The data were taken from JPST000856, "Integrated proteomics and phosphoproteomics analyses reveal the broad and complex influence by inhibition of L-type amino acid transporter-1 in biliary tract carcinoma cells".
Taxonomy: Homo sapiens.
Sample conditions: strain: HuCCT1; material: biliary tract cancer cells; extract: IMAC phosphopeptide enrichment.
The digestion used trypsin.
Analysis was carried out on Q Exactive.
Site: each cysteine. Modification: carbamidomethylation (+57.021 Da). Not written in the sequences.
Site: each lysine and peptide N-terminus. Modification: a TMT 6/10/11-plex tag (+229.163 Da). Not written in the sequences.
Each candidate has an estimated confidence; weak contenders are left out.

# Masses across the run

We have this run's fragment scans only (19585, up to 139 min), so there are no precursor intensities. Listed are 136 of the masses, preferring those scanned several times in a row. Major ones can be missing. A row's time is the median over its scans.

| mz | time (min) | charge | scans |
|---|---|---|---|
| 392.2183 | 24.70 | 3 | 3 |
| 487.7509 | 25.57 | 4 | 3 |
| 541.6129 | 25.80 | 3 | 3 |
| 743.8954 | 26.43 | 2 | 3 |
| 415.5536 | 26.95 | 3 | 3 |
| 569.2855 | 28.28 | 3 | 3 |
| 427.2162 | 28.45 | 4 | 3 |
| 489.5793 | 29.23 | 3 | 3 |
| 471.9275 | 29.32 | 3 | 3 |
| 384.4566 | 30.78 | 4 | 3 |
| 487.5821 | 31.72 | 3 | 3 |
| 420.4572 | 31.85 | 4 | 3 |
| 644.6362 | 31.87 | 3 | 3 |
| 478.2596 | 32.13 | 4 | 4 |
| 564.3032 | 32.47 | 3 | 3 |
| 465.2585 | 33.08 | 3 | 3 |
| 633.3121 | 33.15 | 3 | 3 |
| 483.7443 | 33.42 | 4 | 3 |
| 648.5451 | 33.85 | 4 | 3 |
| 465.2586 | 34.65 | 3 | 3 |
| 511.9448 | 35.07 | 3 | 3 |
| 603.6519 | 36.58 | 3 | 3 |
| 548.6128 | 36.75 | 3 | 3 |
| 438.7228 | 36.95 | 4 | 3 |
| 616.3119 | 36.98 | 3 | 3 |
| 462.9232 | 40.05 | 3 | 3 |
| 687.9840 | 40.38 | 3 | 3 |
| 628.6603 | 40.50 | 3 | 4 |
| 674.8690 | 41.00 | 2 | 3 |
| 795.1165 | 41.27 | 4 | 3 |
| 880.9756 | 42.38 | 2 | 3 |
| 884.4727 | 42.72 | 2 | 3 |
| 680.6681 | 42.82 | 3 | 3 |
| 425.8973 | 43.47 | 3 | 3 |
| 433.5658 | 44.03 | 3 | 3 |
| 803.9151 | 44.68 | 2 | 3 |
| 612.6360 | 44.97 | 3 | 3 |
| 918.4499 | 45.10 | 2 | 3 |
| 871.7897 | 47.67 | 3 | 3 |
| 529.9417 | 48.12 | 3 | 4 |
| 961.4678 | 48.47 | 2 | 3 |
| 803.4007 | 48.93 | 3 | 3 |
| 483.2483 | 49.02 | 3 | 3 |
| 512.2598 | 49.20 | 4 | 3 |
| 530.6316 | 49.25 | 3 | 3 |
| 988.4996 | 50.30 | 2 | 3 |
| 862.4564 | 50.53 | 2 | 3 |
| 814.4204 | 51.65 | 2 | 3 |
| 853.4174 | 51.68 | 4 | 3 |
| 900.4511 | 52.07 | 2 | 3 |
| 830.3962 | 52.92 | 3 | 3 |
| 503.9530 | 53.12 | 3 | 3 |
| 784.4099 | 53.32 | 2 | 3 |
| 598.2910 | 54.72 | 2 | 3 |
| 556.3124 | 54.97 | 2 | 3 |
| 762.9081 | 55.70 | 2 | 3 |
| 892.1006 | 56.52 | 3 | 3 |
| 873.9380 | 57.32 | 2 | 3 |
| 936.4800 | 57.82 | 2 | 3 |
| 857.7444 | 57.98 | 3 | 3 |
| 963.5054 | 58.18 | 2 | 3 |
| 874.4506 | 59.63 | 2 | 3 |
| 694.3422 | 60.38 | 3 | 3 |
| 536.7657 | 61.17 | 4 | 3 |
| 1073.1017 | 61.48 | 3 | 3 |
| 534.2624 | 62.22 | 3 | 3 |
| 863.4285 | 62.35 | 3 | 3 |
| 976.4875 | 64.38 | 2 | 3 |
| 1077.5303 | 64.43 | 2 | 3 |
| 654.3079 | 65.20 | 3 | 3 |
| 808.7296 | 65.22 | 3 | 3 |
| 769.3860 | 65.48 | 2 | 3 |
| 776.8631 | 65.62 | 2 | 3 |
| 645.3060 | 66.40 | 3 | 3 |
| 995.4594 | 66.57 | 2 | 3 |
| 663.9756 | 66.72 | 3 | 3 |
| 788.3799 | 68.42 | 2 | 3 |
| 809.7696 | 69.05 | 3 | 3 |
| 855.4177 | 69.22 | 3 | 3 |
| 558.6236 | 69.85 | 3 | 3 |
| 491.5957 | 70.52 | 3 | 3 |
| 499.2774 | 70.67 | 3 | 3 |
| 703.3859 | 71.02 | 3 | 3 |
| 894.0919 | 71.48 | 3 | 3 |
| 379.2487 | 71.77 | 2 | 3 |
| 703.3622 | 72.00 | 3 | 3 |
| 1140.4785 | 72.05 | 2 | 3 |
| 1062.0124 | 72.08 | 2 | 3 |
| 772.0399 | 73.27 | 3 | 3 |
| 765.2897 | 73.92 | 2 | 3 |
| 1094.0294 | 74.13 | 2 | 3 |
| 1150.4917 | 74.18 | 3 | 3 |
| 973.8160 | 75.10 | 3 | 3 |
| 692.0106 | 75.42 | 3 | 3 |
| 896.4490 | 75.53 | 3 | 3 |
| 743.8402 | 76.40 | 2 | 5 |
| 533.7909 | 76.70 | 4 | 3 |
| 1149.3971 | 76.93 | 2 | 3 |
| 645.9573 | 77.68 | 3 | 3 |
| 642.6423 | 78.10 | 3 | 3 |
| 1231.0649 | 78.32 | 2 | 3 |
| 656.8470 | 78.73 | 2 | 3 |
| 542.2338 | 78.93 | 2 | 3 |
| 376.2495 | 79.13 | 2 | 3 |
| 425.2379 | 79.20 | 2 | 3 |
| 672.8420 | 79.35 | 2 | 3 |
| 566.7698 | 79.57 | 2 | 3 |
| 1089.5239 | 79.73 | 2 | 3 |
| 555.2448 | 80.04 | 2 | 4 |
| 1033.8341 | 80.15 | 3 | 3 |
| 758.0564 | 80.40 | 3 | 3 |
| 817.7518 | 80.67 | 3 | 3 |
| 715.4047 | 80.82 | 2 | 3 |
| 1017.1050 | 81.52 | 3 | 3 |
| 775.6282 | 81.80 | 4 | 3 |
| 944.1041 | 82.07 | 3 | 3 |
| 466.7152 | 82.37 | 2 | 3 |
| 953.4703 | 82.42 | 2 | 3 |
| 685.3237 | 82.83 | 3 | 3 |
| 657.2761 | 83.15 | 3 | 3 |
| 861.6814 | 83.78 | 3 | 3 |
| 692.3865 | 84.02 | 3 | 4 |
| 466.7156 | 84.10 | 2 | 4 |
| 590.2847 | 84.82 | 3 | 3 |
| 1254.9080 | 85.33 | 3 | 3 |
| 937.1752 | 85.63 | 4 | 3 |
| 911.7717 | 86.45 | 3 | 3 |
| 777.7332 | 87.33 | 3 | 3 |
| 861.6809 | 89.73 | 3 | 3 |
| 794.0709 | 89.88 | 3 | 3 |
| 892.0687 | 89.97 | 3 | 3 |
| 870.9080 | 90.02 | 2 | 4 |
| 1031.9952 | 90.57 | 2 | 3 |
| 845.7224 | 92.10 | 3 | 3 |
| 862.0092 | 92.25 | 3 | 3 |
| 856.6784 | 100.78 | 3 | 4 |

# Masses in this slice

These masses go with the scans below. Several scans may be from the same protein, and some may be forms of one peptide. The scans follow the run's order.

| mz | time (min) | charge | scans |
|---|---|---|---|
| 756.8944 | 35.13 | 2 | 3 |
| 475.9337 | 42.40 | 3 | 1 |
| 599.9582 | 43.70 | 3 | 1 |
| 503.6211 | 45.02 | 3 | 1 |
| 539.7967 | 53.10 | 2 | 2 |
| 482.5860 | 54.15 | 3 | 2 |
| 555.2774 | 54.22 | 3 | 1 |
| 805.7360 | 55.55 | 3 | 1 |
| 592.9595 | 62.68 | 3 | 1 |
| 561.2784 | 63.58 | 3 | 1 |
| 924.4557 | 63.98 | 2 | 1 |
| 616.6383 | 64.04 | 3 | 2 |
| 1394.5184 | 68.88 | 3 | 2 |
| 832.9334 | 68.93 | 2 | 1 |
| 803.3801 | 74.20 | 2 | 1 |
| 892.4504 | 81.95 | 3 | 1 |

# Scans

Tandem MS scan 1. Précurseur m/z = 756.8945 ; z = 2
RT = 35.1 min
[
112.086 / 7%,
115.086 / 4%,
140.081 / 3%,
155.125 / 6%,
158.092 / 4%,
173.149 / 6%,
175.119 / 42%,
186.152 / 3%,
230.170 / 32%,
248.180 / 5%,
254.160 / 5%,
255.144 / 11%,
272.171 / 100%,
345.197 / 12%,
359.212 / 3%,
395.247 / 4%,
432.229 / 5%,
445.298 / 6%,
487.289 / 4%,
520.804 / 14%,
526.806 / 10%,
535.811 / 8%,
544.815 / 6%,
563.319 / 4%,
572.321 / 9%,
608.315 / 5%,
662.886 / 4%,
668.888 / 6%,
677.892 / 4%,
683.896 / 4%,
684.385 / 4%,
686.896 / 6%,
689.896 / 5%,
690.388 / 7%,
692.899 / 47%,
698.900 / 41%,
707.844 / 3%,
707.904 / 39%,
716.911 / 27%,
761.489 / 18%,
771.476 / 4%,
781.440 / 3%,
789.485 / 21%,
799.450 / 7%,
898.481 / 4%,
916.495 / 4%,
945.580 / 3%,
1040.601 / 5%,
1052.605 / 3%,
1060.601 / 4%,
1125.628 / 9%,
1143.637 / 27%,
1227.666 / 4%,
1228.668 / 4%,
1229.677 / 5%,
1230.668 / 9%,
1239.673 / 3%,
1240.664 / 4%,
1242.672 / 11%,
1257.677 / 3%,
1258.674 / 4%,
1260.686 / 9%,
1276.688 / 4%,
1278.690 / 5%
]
Labelled peaks: y1+ (175.119); y2+ (272.171); b1+ (345.197); b2+ (432.229); b3+ (789.485); b5++ (487.289); b6+ (1060.601); y1-NH3+ (158.092); y2-H2O+ (254.160); y2-NH3+ (255.144); y8-H3PO4++ (535.811); b3-H2O+ (771.476); b7-H3PO4+ (1143.637); b7-H3PO4++ (572.321); a3+ (761.489); prec-H3PO4++ (707.904); internal-SK (445.298); imm(R-NH3) (112.086); intact tag (230.170)
ID: DSKPSST(ph)PR
Confidence in the match: confident
Protein: Nucleophosmin (NPM1, P06748)

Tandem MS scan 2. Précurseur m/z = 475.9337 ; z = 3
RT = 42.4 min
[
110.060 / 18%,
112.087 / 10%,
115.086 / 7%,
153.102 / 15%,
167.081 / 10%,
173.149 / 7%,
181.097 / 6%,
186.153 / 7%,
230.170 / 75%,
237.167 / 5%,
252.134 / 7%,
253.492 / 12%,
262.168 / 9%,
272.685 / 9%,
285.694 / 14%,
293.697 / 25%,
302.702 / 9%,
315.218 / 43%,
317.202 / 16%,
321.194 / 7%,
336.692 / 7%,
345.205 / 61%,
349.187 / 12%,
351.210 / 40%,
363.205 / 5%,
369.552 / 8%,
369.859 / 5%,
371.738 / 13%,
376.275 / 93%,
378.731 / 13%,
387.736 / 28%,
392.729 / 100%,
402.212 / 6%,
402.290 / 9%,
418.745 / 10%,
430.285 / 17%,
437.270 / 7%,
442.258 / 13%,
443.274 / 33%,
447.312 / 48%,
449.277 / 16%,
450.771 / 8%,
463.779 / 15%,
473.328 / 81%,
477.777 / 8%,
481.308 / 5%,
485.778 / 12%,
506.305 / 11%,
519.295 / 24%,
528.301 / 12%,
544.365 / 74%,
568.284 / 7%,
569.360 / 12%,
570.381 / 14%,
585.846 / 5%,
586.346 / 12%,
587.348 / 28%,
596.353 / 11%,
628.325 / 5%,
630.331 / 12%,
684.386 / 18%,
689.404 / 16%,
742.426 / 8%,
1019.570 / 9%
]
Labelled peaks: y1+ (376.275); y2+ (447.312); y3+ (544.365); y3++ (272.685); b1+ (317.202); b2+ (430.285); b3++ (293.697); b4++ (351.210); y5-H3PO4+ (742.426); y7-H3PO4++ (506.305); b3-NH3+ (569.360); b4-NH3+ (684.386); b5-H3PO4++ (392.729); a2+ (402.290); prec-H3PO4+++ (443.274); imm(R-NH3) (112.087); intact tag (230.170)
ID: SIRDT(ph)PAK
Confidence in the match: confident
Protein: Nucleophosmin (NPM1, P06748)

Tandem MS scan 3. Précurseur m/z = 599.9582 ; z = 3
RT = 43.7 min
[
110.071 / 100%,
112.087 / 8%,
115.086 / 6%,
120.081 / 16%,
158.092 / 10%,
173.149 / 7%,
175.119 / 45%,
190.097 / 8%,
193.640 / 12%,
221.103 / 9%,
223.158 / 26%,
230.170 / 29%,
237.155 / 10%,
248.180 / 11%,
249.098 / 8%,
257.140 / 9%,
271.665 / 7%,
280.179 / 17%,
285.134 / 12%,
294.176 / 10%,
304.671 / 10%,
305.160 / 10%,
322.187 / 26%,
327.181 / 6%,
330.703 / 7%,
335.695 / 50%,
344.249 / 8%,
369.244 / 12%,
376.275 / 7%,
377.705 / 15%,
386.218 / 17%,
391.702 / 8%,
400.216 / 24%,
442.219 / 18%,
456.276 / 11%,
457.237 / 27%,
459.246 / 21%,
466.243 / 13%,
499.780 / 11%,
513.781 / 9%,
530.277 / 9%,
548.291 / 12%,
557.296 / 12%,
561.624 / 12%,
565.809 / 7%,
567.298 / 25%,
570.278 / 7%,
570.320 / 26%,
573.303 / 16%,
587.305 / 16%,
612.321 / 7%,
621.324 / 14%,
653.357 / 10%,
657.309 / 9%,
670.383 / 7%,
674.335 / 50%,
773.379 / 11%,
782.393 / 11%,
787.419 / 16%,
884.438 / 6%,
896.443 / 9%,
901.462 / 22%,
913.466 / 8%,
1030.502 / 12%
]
Labelled peaks: y1+ (175.119); y2+ (322.187); y3+ (459.246); y4+ (587.305); y5+ (674.335); y6+ (787.419); y7+ (901.462); y8+ (1030.502); b1++ (193.640); b2++ (237.155); b3++ (294.176); y1-NH3+ (158.092); y2-NH3+ (305.160); y3-NH3+ (442.219); y4-NH3+ (570.278); y5-NH3+ (657.309); y7-NH3+ (884.438); b2-NH3+ (456.276); b3-NH3+ (570.320); b4-H3PO4+ (670.383); b4-H3PO4++ (335.695); b5-H3PO4++ (400.216); b6-H3PO4+ (913.466); b6-H3PO4++ (457.237); b7-H3PO4++ (513.781); b8-H3PO4++ (557.296); b9-H3PO4++ (621.324); prec-H3PO4+++ (567.298); internal-HF-CO (257.140); internal-HF (285.134); internal-LSQH (466.243); imm(H) (110.071); imm(R-NH3) (112.087); imm(F) (120.081); intact tag (230.170)
ID: RSNT(ph)ENLSQHFR
Confidence in the match: confident
Protein: LIM domain and actin-binding protein 1 (LIMA1, Q9UHB6)

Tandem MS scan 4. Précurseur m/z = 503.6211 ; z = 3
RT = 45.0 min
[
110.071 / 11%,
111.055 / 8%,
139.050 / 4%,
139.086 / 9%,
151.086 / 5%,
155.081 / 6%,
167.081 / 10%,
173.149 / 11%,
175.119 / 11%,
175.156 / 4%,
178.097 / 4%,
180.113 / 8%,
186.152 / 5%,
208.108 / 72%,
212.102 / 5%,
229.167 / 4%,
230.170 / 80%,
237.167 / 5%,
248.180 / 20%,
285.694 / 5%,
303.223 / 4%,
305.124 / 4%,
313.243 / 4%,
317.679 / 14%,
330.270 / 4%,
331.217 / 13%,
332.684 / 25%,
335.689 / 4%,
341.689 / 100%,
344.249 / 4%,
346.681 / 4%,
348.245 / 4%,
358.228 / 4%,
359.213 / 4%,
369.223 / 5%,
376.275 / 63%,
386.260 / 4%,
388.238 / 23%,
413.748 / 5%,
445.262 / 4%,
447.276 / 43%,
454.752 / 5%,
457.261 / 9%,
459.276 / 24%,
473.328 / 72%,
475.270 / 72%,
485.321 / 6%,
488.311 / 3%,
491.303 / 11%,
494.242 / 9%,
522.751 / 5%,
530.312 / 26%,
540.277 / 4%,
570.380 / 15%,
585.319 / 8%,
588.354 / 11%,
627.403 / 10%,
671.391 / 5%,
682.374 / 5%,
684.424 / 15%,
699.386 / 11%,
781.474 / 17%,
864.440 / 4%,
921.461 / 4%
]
Labelled peaks: -
ID: unknown

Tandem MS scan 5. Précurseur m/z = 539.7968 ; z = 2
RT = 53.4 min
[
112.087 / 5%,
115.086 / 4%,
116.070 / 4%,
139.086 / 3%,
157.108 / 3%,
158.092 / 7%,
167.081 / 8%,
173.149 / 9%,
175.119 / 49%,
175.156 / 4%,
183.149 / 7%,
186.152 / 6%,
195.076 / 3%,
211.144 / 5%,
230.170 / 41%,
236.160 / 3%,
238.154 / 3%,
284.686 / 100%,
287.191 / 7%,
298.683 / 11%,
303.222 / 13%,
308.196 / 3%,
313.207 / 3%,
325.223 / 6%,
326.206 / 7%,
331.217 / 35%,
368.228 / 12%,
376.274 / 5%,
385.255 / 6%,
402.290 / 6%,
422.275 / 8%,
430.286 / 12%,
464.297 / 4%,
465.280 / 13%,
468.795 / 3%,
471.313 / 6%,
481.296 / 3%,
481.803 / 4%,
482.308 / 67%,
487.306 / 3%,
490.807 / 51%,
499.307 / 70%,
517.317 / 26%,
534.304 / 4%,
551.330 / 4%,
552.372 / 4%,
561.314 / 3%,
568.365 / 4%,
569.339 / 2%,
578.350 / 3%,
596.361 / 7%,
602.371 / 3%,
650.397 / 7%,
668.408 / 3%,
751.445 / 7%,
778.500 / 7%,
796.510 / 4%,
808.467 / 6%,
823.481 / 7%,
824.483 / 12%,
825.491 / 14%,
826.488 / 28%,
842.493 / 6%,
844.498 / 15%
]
Labelled peaks: y1+ (175.119); y3+ (385.255); y4+ (482.308); b1+ (331.217); b2+ (430.286); y1-H2O+ (157.108); y1-NH3+ (158.092); y3-NH3+ (368.228); y4-H2O+ (464.297); y4-NH3+ (465.280); y5-H3PO4+ (551.330); y6-H3PO4+ (650.397); b3-H3PO4+ (499.307); b4-H3PO4+ (596.361); a1+ (303.222); a2+ (402.290); prec-H3PO4++ (490.807); internal-PI-CO (183.149); internal-PI (211.144); internal-PPI (308.196); imm(R-NH3) (112.087); intact tag (230.170)
ID: TVS(ph)PPIR
Confidence in the match: confident
Protein: LIM domain and actin-binding protein 1 (LIMA1, Q9UHB6)

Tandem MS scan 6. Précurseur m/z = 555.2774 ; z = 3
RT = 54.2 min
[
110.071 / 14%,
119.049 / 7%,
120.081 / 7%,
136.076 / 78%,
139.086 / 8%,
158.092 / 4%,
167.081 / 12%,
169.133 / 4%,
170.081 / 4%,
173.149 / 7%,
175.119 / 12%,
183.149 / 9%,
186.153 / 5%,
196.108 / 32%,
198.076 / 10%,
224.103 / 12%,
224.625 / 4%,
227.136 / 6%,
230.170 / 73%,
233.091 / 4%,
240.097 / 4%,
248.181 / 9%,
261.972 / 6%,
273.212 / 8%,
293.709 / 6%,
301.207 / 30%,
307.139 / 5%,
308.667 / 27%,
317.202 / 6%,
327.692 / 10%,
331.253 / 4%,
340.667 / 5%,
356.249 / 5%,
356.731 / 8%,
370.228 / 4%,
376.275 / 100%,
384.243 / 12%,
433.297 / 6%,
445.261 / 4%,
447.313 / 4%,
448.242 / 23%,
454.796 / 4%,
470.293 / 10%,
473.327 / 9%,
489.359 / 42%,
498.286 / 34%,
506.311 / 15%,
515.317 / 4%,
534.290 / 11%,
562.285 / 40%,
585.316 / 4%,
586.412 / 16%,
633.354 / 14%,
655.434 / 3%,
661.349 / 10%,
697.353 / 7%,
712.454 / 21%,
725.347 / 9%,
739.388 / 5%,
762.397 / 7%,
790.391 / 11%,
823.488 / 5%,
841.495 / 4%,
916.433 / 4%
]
Labelled peaks: y1+ (376.275); y2+ (489.359); y3+ (586.412); y3++ (293.709); b1+ (301.207); b2+ (448.242); b3+ (562.285); b4+ (725.347); y4-H3PO4+ (655.434); y5-H3PO4+ (712.454); y5-H3PO4++ (356.731); y6-H3PO4+ (841.495); b2-CH4SO+ (384.243); b3-CH4SO+ (498.286); b4-CH4SO+ (661.349); b5-CH4SO+ (790.391); a1+ (273.212); a3+ (534.290); a4+ (697.353); imm(Y) (136.076); intact tag (230.170)
ID: AM(ox)NYEGS(ph)PIK
Confidence in the match: confident
Protein: Nucleophosmin (NPM1, P06748)

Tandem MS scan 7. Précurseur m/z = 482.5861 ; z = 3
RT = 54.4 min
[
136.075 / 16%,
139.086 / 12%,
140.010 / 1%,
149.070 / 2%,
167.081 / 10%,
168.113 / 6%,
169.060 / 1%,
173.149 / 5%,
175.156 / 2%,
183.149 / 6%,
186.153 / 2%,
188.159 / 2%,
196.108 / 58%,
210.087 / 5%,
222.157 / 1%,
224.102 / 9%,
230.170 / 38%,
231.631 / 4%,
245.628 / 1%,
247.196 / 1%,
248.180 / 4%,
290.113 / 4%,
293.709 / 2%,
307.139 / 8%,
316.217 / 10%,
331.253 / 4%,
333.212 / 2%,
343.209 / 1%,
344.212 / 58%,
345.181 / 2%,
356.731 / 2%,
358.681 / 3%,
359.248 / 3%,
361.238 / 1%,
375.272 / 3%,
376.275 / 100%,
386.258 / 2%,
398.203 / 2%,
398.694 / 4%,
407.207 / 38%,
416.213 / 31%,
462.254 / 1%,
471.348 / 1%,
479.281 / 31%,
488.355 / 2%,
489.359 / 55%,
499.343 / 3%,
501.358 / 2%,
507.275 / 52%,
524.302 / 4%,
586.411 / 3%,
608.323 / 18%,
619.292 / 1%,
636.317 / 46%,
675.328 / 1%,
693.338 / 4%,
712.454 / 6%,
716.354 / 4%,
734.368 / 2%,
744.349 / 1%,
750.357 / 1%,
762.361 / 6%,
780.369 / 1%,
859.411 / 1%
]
Compared with scan 6, the neutral mass is about 218.07 Da lighter. Recurring here: scan 6's y1+, y2+, y3+ and y3++. Moved by the same mass: scan 6's b3+ to 344.212 (b1+ here), b4+ to 507.275 (b2+ here).
Labelled peaks: y1+ (376.275); y2+ (489.359); y3+ (586.411); y3++ (293.709); b1+ (344.212); b2+ (507.275); b3+ (636.317); b4+ (693.338); y1-NH3+ (359.248); y2-H2O+ (471.348); y5-H3PO4+ (712.454); y5-H3PO4++ (356.731); b3-NH3+ (619.292); b4-H2O+ (675.328); b5-H3PO4+ (762.361); b6-H3PO4+ (859.411); a1+ (316.217); a2+ (479.281); a3+ (608.323); imm(Y) (136.075); intact tag (230.170)
ID: NYEGS(ph)PIK
Confidence in the match: confident
Protein: Nucleophosmin (NPM1, P06748)

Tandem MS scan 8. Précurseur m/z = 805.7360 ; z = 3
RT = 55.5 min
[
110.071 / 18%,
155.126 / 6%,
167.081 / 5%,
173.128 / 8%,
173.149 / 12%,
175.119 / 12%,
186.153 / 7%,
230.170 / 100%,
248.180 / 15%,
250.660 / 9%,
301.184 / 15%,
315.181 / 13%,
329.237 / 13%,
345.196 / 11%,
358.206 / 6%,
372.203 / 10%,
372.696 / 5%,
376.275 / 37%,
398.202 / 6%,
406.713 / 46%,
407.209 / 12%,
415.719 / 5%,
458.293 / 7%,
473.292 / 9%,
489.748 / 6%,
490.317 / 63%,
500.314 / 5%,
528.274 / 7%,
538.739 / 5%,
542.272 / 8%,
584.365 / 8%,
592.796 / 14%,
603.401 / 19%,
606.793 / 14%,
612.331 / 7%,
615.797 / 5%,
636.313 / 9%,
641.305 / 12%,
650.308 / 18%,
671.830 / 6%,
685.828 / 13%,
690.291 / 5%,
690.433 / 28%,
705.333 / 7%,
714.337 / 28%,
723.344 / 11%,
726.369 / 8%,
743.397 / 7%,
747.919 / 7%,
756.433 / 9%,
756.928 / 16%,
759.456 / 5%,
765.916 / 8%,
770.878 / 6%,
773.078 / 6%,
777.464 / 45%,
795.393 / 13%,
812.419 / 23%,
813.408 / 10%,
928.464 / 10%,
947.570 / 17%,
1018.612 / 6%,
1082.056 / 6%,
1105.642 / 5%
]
Labelled peaks: y1+ (376.275); y2+ (490.317); y3+ (603.401); y4+ (690.433); y5+ (777.464); y7+ (947.570); y8+ (1018.612); y9+ (1105.642); b2+ (500.314); b2++ (250.660); b3++ (315.181); b4+ (743.397); b4++ (372.203); b5++ (415.719); y2-NH3+ (473.292); y5-H2O+ (759.456); b3-NH3+ (612.331); b4-NH3+ (726.369); b5-H2O+ (812.419); b5-NH3+ (813.408); b5-H2O++ (406.713); b5-NH3++ (407.209); b8-H3PO4++ (542.272); b9-H3PO4++ (606.793); b10-H3PO4++ (650.308); b10-H2O++ (690.291); b11-H3PO4++ (685.828); b12-H3PO4++ (714.337); b13-H3PO4++ (770.878); prec-H3PO4+++ (773.078); intact tag (230.170)
ID: NRENSPSS(ph)Q(deam)SAGLSSINK
Confidence in the match: probable
Protein: Zinc finger protein 106 (ZNF106, Q9H2Y7)

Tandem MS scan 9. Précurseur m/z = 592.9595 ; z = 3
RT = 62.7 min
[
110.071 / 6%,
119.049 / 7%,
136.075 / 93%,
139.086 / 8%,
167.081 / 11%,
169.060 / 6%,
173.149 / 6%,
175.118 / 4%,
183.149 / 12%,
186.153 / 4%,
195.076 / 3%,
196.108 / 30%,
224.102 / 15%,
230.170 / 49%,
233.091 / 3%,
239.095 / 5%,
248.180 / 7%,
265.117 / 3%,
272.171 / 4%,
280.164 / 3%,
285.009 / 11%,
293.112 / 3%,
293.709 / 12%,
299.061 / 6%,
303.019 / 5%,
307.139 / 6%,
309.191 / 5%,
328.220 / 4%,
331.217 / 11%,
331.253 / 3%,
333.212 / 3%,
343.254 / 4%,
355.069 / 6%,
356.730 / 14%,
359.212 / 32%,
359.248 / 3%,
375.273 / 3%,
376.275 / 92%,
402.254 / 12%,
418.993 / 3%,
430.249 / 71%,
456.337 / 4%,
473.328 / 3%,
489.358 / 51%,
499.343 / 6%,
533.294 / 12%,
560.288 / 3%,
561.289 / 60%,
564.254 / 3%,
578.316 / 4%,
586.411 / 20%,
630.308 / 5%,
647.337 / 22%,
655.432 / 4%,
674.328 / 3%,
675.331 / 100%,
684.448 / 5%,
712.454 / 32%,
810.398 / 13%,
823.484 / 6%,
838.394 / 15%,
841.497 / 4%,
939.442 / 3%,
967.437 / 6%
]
Relative to scan 7, the neutral mass is about 331.12 Da heavier. Shared peaks include scan 7's y1+, y2+, y3+ and y3++. Shifted by that mass: scan 7's b1+ to 675.331 (b4+ here), b2+ to 838.394 (b5+ here), b3+ to 967.437 (b6+ here).
Labelled peaks: y1+ (376.275); y2+ (489.358); y3+ (586.411); y3++ (293.709); b1+ (359.212); b2+ (430.249); b3+ (561.289); b4+ (675.331); b5+ (838.394); b6+ (967.437); y1-NH3+ (359.248); y4-H3PO4+ (655.432); y4-H3PO4++ (328.220); y5-H3PO4+ (712.454); y5-H3PO4++ (356.730); y6-H3PO4+ (841.497); a1+ (331.217); a2+ (402.254); a3+ (533.294); a4+ (647.337); a5+ (810.398); a6+ (939.442); internal-YE-CO (265.117); internal-YE (293.112); imm(Y) (136.075); intact tag (230.170)
ID: EAMNYEGS(ph)PIK
Confidence in the match: confident
Protein: Nucleophosmin (NPM1, P06748)

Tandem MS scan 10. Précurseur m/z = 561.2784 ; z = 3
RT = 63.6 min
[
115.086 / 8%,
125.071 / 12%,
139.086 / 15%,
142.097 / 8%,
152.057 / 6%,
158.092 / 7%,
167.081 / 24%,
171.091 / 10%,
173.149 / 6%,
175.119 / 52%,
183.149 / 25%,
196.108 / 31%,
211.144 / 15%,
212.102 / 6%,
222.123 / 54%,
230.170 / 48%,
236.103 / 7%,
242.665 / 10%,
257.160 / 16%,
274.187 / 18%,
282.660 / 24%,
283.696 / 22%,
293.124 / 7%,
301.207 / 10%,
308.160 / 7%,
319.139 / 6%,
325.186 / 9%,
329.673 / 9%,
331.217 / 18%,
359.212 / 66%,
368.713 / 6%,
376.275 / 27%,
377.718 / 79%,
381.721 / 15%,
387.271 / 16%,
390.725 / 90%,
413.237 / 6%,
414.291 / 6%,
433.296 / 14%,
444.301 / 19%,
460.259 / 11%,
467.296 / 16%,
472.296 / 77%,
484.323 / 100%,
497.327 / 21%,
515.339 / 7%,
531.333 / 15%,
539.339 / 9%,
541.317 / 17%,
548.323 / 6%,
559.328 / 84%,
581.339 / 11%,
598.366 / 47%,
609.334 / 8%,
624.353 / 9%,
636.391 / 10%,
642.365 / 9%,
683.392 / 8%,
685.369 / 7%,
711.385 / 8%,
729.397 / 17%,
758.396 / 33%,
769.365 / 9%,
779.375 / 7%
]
Labelled peaks: y1+ (175.119); y2+ (274.187); y3+ (387.271); y4+ (484.323); y4++ (242.665); y5+ (598.366); y6+ (758.396); b1+ (359.212); b2+ (472.296); b3+ (559.328); y1-NH3+ (158.092); y2-NH3+ (257.160); y4-NH3+ (467.296); y5-NH3+ (581.339); b3-H2O+ (541.317); b4-H2O+ (642.365); b5-H3PO4+ (729.397); a1+ (331.217); a2+ (444.301); a3+ (531.333); internal-PI-CO (183.149); internal-PI (211.144); internal-NP (212.102); internal-NPI (325.186); intact tag (230.170)
ID: ELSTS(ph)PCNPIVR
Confidence in the match: probable
Runners-up: ELST(ph)SPCNPIVR (unlikely)
The fragments leave the site open.
Protein: Zinc finger protein 106 (ZNF106, Q9H2Y7)

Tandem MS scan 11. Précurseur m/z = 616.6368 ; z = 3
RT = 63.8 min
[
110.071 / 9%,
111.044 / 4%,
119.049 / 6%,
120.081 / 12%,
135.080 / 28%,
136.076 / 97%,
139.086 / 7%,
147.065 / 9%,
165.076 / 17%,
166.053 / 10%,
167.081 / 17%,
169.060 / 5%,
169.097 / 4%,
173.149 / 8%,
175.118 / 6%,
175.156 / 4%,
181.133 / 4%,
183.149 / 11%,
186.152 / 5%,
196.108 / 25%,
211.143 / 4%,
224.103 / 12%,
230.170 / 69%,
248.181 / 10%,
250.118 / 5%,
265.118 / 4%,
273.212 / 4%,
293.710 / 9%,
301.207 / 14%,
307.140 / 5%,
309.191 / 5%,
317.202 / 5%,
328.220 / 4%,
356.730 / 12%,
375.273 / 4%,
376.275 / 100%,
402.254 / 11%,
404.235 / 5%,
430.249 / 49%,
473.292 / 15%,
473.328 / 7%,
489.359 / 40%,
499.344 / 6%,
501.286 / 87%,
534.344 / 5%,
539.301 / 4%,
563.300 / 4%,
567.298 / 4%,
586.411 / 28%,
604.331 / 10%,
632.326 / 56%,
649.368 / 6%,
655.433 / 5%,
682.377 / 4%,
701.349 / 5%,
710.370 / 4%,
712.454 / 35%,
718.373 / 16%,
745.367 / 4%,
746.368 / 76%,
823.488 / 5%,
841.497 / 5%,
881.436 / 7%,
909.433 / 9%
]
Against scan 9, the neutral mass is about 71.03 Da heavier. The peaks in common include scan 9's y1+, y2+, y3+ and y3++. Shifted by that mass: scan 9's b1+ to 430.249 (b2+ here), b2+ to 501.286 (b3+ here), b3+ to 632.326 (b4+ here), b4+ to 746.368 (b5+ here), b5+ to 909.433 (b6+ here).
Labelled peaks: y1+ (376.275); y2+ (489.359); y3+ (586.411); y3++ (293.710); b1+ (301.207); b2+ (430.249); b3+ (501.286); b4+ (632.326); b5+ (746.368); b6+ (909.433); y4-H3PO4+ (655.433); y4-H3PO4++ (328.220); y5-H3PO4+ (712.454); y5-H3PO4++ (356.730); y6-H3PO4+ (841.497); a1+ (273.212); a2+ (402.254); a3+ (473.292); a4+ (604.331); a5+ (718.373); a6+ (881.436); internal-PI-CO (183.149); internal-PI (211.143); imm(Y) (136.076); intact tag (230.170)
ID: AEAMNYEGS(ph)PIK
Confidence in the match: confident
Protein: Nucleophosmin (NPM1, P06748)

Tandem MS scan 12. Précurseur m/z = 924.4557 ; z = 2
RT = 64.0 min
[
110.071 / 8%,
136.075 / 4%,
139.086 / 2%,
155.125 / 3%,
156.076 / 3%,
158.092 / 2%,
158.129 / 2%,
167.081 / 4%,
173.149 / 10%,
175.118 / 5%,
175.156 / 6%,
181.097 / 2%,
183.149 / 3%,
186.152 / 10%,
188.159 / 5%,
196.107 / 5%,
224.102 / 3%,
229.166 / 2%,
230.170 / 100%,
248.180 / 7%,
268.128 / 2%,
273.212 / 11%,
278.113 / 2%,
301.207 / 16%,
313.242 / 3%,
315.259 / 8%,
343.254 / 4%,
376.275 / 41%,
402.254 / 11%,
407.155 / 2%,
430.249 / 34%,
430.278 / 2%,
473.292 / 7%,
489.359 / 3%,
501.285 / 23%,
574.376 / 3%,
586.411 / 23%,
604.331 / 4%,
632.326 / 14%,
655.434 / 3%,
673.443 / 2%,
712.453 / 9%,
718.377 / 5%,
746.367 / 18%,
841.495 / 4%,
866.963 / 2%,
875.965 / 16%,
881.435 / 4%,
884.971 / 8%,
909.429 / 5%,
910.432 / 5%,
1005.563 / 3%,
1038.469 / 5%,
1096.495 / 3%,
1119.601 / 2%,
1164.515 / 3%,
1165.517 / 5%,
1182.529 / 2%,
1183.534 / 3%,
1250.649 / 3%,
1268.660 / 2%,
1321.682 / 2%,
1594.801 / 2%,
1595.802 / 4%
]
The same neutral mass as scan 11, at another charge and at about the same time. The peaks in common include scan 11's b2+, b3+, b4+, b5+, b6+, y1+, y2+ and y3+.
Labelled peaks: y1+ (376.275); y2+ (489.359); y3+ (586.411); b1+ (301.207); b2+ (430.249); b3+ (501.285); b4+ (632.326); b5+ (746.367); b6+ (909.429); b7+ (1038.469); y4-H3PO4+ (655.434); y5-H3PO4+ (712.453); y6-H3PO4+ (841.495); b9-H3PO4+ (1164.515); a1+ (273.212); a2+ (402.254); a3+ (473.292); a4+ (604.331); a5+ (718.377); a6+ (881.435); internal-NY (278.113); internal-NYE (407.155); imm(Y) (136.075); intact tag (230.170); b6+ isotope (910.432)
ID: AEAMNYEGS(ph)PIK
Confidence in the match: confident
Protein: Nucleophosmin (NPM1, P06748)

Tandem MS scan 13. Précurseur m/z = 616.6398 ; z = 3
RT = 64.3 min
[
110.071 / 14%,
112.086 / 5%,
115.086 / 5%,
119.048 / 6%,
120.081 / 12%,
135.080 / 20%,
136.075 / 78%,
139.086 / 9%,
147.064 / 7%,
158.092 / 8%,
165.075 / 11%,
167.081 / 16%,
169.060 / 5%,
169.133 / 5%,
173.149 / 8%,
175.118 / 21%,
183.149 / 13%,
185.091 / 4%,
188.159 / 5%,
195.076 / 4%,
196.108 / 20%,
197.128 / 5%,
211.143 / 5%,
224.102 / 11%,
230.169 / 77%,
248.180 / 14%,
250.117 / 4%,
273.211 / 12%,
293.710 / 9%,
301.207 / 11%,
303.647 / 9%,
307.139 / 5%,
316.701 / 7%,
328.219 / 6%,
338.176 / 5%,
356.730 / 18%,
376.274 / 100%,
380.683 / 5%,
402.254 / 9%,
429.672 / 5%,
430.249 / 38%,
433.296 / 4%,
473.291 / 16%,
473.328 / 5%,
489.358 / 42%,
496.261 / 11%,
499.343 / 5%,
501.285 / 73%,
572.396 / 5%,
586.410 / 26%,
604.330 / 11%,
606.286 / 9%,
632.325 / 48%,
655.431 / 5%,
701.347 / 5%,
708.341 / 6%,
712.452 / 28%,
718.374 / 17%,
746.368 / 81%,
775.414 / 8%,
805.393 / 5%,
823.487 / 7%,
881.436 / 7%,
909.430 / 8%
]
Same neutral mass as scan 12, at another charge and at about the same time. Recurring here: scan 12's b2+, b3+, b4+, b5+, b6+, y1+, y2+ and y3+.
Labelled peaks: y1+ (376.274); y2+ (489.358); y3+ (586.410); y3++ (293.710); b1+ (301.207); b2+ (430.249); b3+ (501.285); b4+ (632.325); b5+ (746.368); b6+ (909.430); y4-H3PO4+ (655.431); y4-H3PO4++ (328.219); y5-H3PO4+ (712.452); y5-H3PO4++ (356.730); a1+ (273.211); a2+ (402.254); a3+ (473.291); a4+ (604.330); a5+ (718.374); a6+ (881.436); internal-PI-CO (183.149); internal-PI (211.143); imm(Y) (136.075); intact tag (230.169)
ID: AEAMNYEGS(ph)PIK
Confidence in the match: confident
Protein: Nucleophosmin (NPM1, P06748)

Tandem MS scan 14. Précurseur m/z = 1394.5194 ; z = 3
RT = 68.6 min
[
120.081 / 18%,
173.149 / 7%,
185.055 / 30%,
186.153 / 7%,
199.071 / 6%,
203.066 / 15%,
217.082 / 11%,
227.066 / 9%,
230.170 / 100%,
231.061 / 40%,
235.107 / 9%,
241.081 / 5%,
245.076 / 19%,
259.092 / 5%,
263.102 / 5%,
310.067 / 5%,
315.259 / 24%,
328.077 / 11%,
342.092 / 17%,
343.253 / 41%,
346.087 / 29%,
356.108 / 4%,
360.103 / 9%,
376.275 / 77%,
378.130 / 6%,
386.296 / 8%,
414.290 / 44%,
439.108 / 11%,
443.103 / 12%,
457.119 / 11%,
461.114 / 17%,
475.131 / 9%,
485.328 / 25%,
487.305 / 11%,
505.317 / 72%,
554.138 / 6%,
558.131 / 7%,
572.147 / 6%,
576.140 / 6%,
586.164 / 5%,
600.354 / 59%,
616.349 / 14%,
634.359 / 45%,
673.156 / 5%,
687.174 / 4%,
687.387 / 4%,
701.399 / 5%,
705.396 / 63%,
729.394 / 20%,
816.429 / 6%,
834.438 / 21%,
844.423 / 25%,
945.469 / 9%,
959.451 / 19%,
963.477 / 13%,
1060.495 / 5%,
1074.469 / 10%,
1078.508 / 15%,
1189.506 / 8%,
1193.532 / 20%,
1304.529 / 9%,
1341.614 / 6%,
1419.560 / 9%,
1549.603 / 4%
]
Labelled peaks: y1+ (376.275); y2+ (505.317); y3+ (634.359); y4+ (705.396); y5+ (834.438); y6+ (963.477); y7+ (1078.508); y8+ (1193.532); b1+ (343.253); b2+ (414.290); b3+ (485.328); b4+ (600.354); b5+ (729.394); b6+ (844.423); b7+ (959.451); b8+ (1074.469); b9+ (1189.506); b10+ (1304.529); b11+ (1419.560); y2-H2O+ (487.305); y3-H2O+ (616.349); y4-H2O+ (687.387); y5-H2O+ (816.429); y6-H2O+ (945.469); y7-H2O+ (1060.495); a1+ (315.259); a2+ (386.296); a5+ (701.399); internal-DD-CO (203.066); internal-DE-CO (217.082); internal-DE-H2O (227.066); internal-DD (231.061); internal-DF-CO (235.107); internal-EE-H2O (241.081); internal-DE (245.076); internal-EE (259.092); internal-DF (263.102); internal-DED-H2O (342.092); internal-DDD (346.087); internal-DED (360.103); internal-DDF (378.130); internal-DDDD (461.114); internal-DEDD (475.131); imm(F) (120.081); intact tag (230.170)
ID: LAADEDDDDDDEEDDDEDDDDDDFDDEEAEEK
Confidence in the match: confident
Protein: Nucleophosmin (NPM1, P06748)

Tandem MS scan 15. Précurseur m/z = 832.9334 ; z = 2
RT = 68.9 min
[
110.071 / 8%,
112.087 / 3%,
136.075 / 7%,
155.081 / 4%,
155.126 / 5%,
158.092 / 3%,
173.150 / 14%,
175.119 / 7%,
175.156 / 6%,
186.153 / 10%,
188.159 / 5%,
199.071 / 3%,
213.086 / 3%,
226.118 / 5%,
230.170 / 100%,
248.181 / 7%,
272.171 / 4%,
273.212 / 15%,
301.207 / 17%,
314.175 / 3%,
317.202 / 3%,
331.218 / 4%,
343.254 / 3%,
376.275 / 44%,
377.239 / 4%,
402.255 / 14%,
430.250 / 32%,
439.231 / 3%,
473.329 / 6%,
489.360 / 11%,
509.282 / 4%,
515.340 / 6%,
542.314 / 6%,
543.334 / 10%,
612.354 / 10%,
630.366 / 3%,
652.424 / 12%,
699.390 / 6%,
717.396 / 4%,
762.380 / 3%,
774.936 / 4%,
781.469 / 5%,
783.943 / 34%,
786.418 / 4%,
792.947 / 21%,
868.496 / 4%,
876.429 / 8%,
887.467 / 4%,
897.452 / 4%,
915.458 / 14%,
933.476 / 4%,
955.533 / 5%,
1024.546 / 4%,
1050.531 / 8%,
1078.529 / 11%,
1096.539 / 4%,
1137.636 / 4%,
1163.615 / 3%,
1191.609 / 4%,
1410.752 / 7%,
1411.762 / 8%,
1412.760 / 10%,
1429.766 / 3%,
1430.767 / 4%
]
Labelled peaks: y1+ (376.275); y2+ (489.360); y3+ (652.424); y4+ (781.469); y5+ (868.496); y6+ (955.533); b1+ (301.207); b2+ (430.250); b3+ (543.334); y7-H3PO4+ (1024.546); y8-H3PO4+ (1137.636); b4-H3PO4+ (612.354); b5-H3PO4+ (699.390); b6-H3PO4+ (786.418); b7-H3PO4+ (915.458); b8-H3PO4+ (1078.529); b9-H3PO4+ (1191.609); a1+ (273.212); a2+ (402.255); a3+ (515.340); prec-H3PO4++ (783.943); imm(Y) (136.075); intact tag (230.170)
ID: AELS(ph)SSEYIK
Confidence in the match: possible
Runners-up: AELSS(ph)SEYIK (unlikely); AELSSS(ph)EYIK (unlikely)
The fragments leave the site open.
Protein: Chromosome alignment-maintaining phosphoprotein 1 (CHAMP1, Q96JM3)

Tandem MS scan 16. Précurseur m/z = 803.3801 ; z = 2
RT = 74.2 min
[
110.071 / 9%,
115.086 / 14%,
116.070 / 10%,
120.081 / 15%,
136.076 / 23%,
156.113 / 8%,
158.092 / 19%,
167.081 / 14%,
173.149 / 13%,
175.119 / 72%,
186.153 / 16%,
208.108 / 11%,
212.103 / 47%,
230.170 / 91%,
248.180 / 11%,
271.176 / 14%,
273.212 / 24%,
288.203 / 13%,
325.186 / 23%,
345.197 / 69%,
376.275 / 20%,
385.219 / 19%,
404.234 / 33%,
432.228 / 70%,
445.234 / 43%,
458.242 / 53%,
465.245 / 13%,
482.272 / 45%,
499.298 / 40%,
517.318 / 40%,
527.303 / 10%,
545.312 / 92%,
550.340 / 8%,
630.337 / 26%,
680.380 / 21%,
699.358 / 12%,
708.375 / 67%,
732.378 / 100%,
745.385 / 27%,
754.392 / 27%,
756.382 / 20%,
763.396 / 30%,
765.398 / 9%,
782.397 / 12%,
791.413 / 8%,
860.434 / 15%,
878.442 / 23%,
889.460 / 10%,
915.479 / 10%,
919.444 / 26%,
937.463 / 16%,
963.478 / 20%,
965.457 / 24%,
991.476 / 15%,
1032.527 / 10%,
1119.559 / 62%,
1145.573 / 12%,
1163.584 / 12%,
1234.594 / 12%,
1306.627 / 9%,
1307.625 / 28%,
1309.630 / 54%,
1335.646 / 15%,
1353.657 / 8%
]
Labelled peaks: y1+ (175.119); y2+ (288.203); y4+ (499.298); y5+ (630.337); b1+ (345.197); b2+ (432.228); b3+ (545.312); b4+ (708.375); y1-NH3+ (158.092); y2-NH3+ (271.176); y3-NH3+ (385.219); y4-NH3+ (482.272); y6-H3PO4+ (699.358); y8-H3PO4+ (963.478); y10-H3PO4+ (1163.584); b3-H2O+ (527.303); b5-H2O+ (791.413); b6-H3PO4+ (878.442); a2+ (404.234); a3+ (517.318); a4+ (680.380); prec-H3PO4++ (754.392); internal-PN (212.103); internal-PNL (325.186); imm(Y) (136.076); intact tag (230.170)
ID: DSLYTS(ph)MPNLR
Confidence in the match: probable
Protein: Adhesion G protein-coupled receptor L2 (ADGRL2, O95490)

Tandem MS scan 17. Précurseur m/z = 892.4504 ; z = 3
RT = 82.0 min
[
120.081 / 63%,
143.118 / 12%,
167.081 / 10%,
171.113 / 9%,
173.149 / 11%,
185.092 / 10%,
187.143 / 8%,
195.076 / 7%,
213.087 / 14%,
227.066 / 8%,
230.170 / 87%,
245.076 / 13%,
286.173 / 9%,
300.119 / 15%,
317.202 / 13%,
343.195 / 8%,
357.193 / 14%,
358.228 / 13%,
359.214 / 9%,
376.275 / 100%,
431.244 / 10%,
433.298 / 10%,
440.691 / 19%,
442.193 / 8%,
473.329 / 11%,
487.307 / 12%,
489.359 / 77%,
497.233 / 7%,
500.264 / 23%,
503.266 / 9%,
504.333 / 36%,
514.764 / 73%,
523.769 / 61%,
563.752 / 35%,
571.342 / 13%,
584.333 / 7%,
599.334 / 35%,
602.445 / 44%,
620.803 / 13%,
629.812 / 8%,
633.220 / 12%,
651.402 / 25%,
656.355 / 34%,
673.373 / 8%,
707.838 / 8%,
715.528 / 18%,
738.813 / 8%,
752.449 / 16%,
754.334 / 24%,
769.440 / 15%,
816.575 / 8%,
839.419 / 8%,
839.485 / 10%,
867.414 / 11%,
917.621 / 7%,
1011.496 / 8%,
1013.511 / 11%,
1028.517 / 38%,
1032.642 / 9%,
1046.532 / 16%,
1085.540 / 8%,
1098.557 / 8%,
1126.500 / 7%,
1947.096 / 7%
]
Labelled peaks: y1+ (376.275); y2+ (489.359); y3+ (602.445); y4+ (715.528); y5+ (816.575); y6+ (917.621); y7+ (1032.642); b1+ (359.214); b7+ (1126.500); b7++ (563.752); b3-H3PO4+ (584.333); b4-H3PO4++ (357.193); b5-H2O++ (440.691); b6-H2O++ (497.233); b7-H3PO4+ (1028.517); b7-H3PO4++ (514.764); b9-H3PO4++ (620.803); b11-H3PO4++ (707.838); internal-PDS (300.119); internal-PDSSMD (633.220); intact tag (230.170)
ID: ERS(ph)ESLDPDSSMDTTLILK
Confidence in the match: probable
Protein: Centrosomal protein of 170 kDa (CEP170, Q5SW79)

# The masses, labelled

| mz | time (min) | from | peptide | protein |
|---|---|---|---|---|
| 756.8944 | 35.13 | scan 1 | DSKPSST(ph)PR | NPM1 |
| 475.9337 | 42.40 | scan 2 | SIRDT(ph)PAK | NPM1 |
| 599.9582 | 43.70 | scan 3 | RSNT(ph)ENLSQHFR | LIMA1 |
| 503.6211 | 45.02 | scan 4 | unknown | - |
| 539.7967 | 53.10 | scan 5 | TVS(ph)PPIR | LIMA1 |
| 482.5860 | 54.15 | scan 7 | NYEGS(ph)PIK | NPM1 |
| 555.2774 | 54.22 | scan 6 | AM(ox)NYEGS(ph)PIK | NPM1 |
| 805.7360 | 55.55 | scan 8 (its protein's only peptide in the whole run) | NRENSPSS(ph)Q(deam)SAGLSSINK | ZNF106 (rests on one peptide) |
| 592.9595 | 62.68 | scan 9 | EAMNYEGS(ph)PIK | NPM1 |
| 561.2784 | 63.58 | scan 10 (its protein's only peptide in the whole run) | ELSTS(ph)PCNPIVR (site uncertain) | ZNF106 (rests on one peptide) |
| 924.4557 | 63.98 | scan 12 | AEAMNYEGS(ph)PIK | NPM1 |
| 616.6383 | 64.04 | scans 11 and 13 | AEAMNYEGS(ph)PIK | NPM1 |
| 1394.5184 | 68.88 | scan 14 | LAADEDDDDDDEEDDDEDDDDDDFDDEEAEEK | NPM1 |
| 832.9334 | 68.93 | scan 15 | AELS(ph)SSEYIK (site uncertain) | CHAMP1 |
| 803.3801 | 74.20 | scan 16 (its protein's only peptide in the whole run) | DSLYTS(ph)MPNLR | ADGRL2 (rests on one peptide) |
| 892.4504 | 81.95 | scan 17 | ERS(ph)ESLDPDSSMDTTLILK | CEP170 |

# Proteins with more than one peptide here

- Scans 1, 2, 6, 7, 9, 11, 12, 13 and 14: 7 peptides of Nucleophosmin (NPM1, P06748). These scans cover residues 62-73, 158-189, 195-202 and 213-221 of its 294 residues.
- Scans 3 and 5: 2 peptides of LIM domain and actin-binding protein 1 (LIMA1, Q9UHB6). These scans cover residues 54-65 and 607-613 of its 759 residues.
- Scans 8 and 10: 2 peptides of Zinc finger protein 106 (ZNF106, Q9H2Y7). These scans cover residues 637-648 and 1275-1292 of its 1883 residues.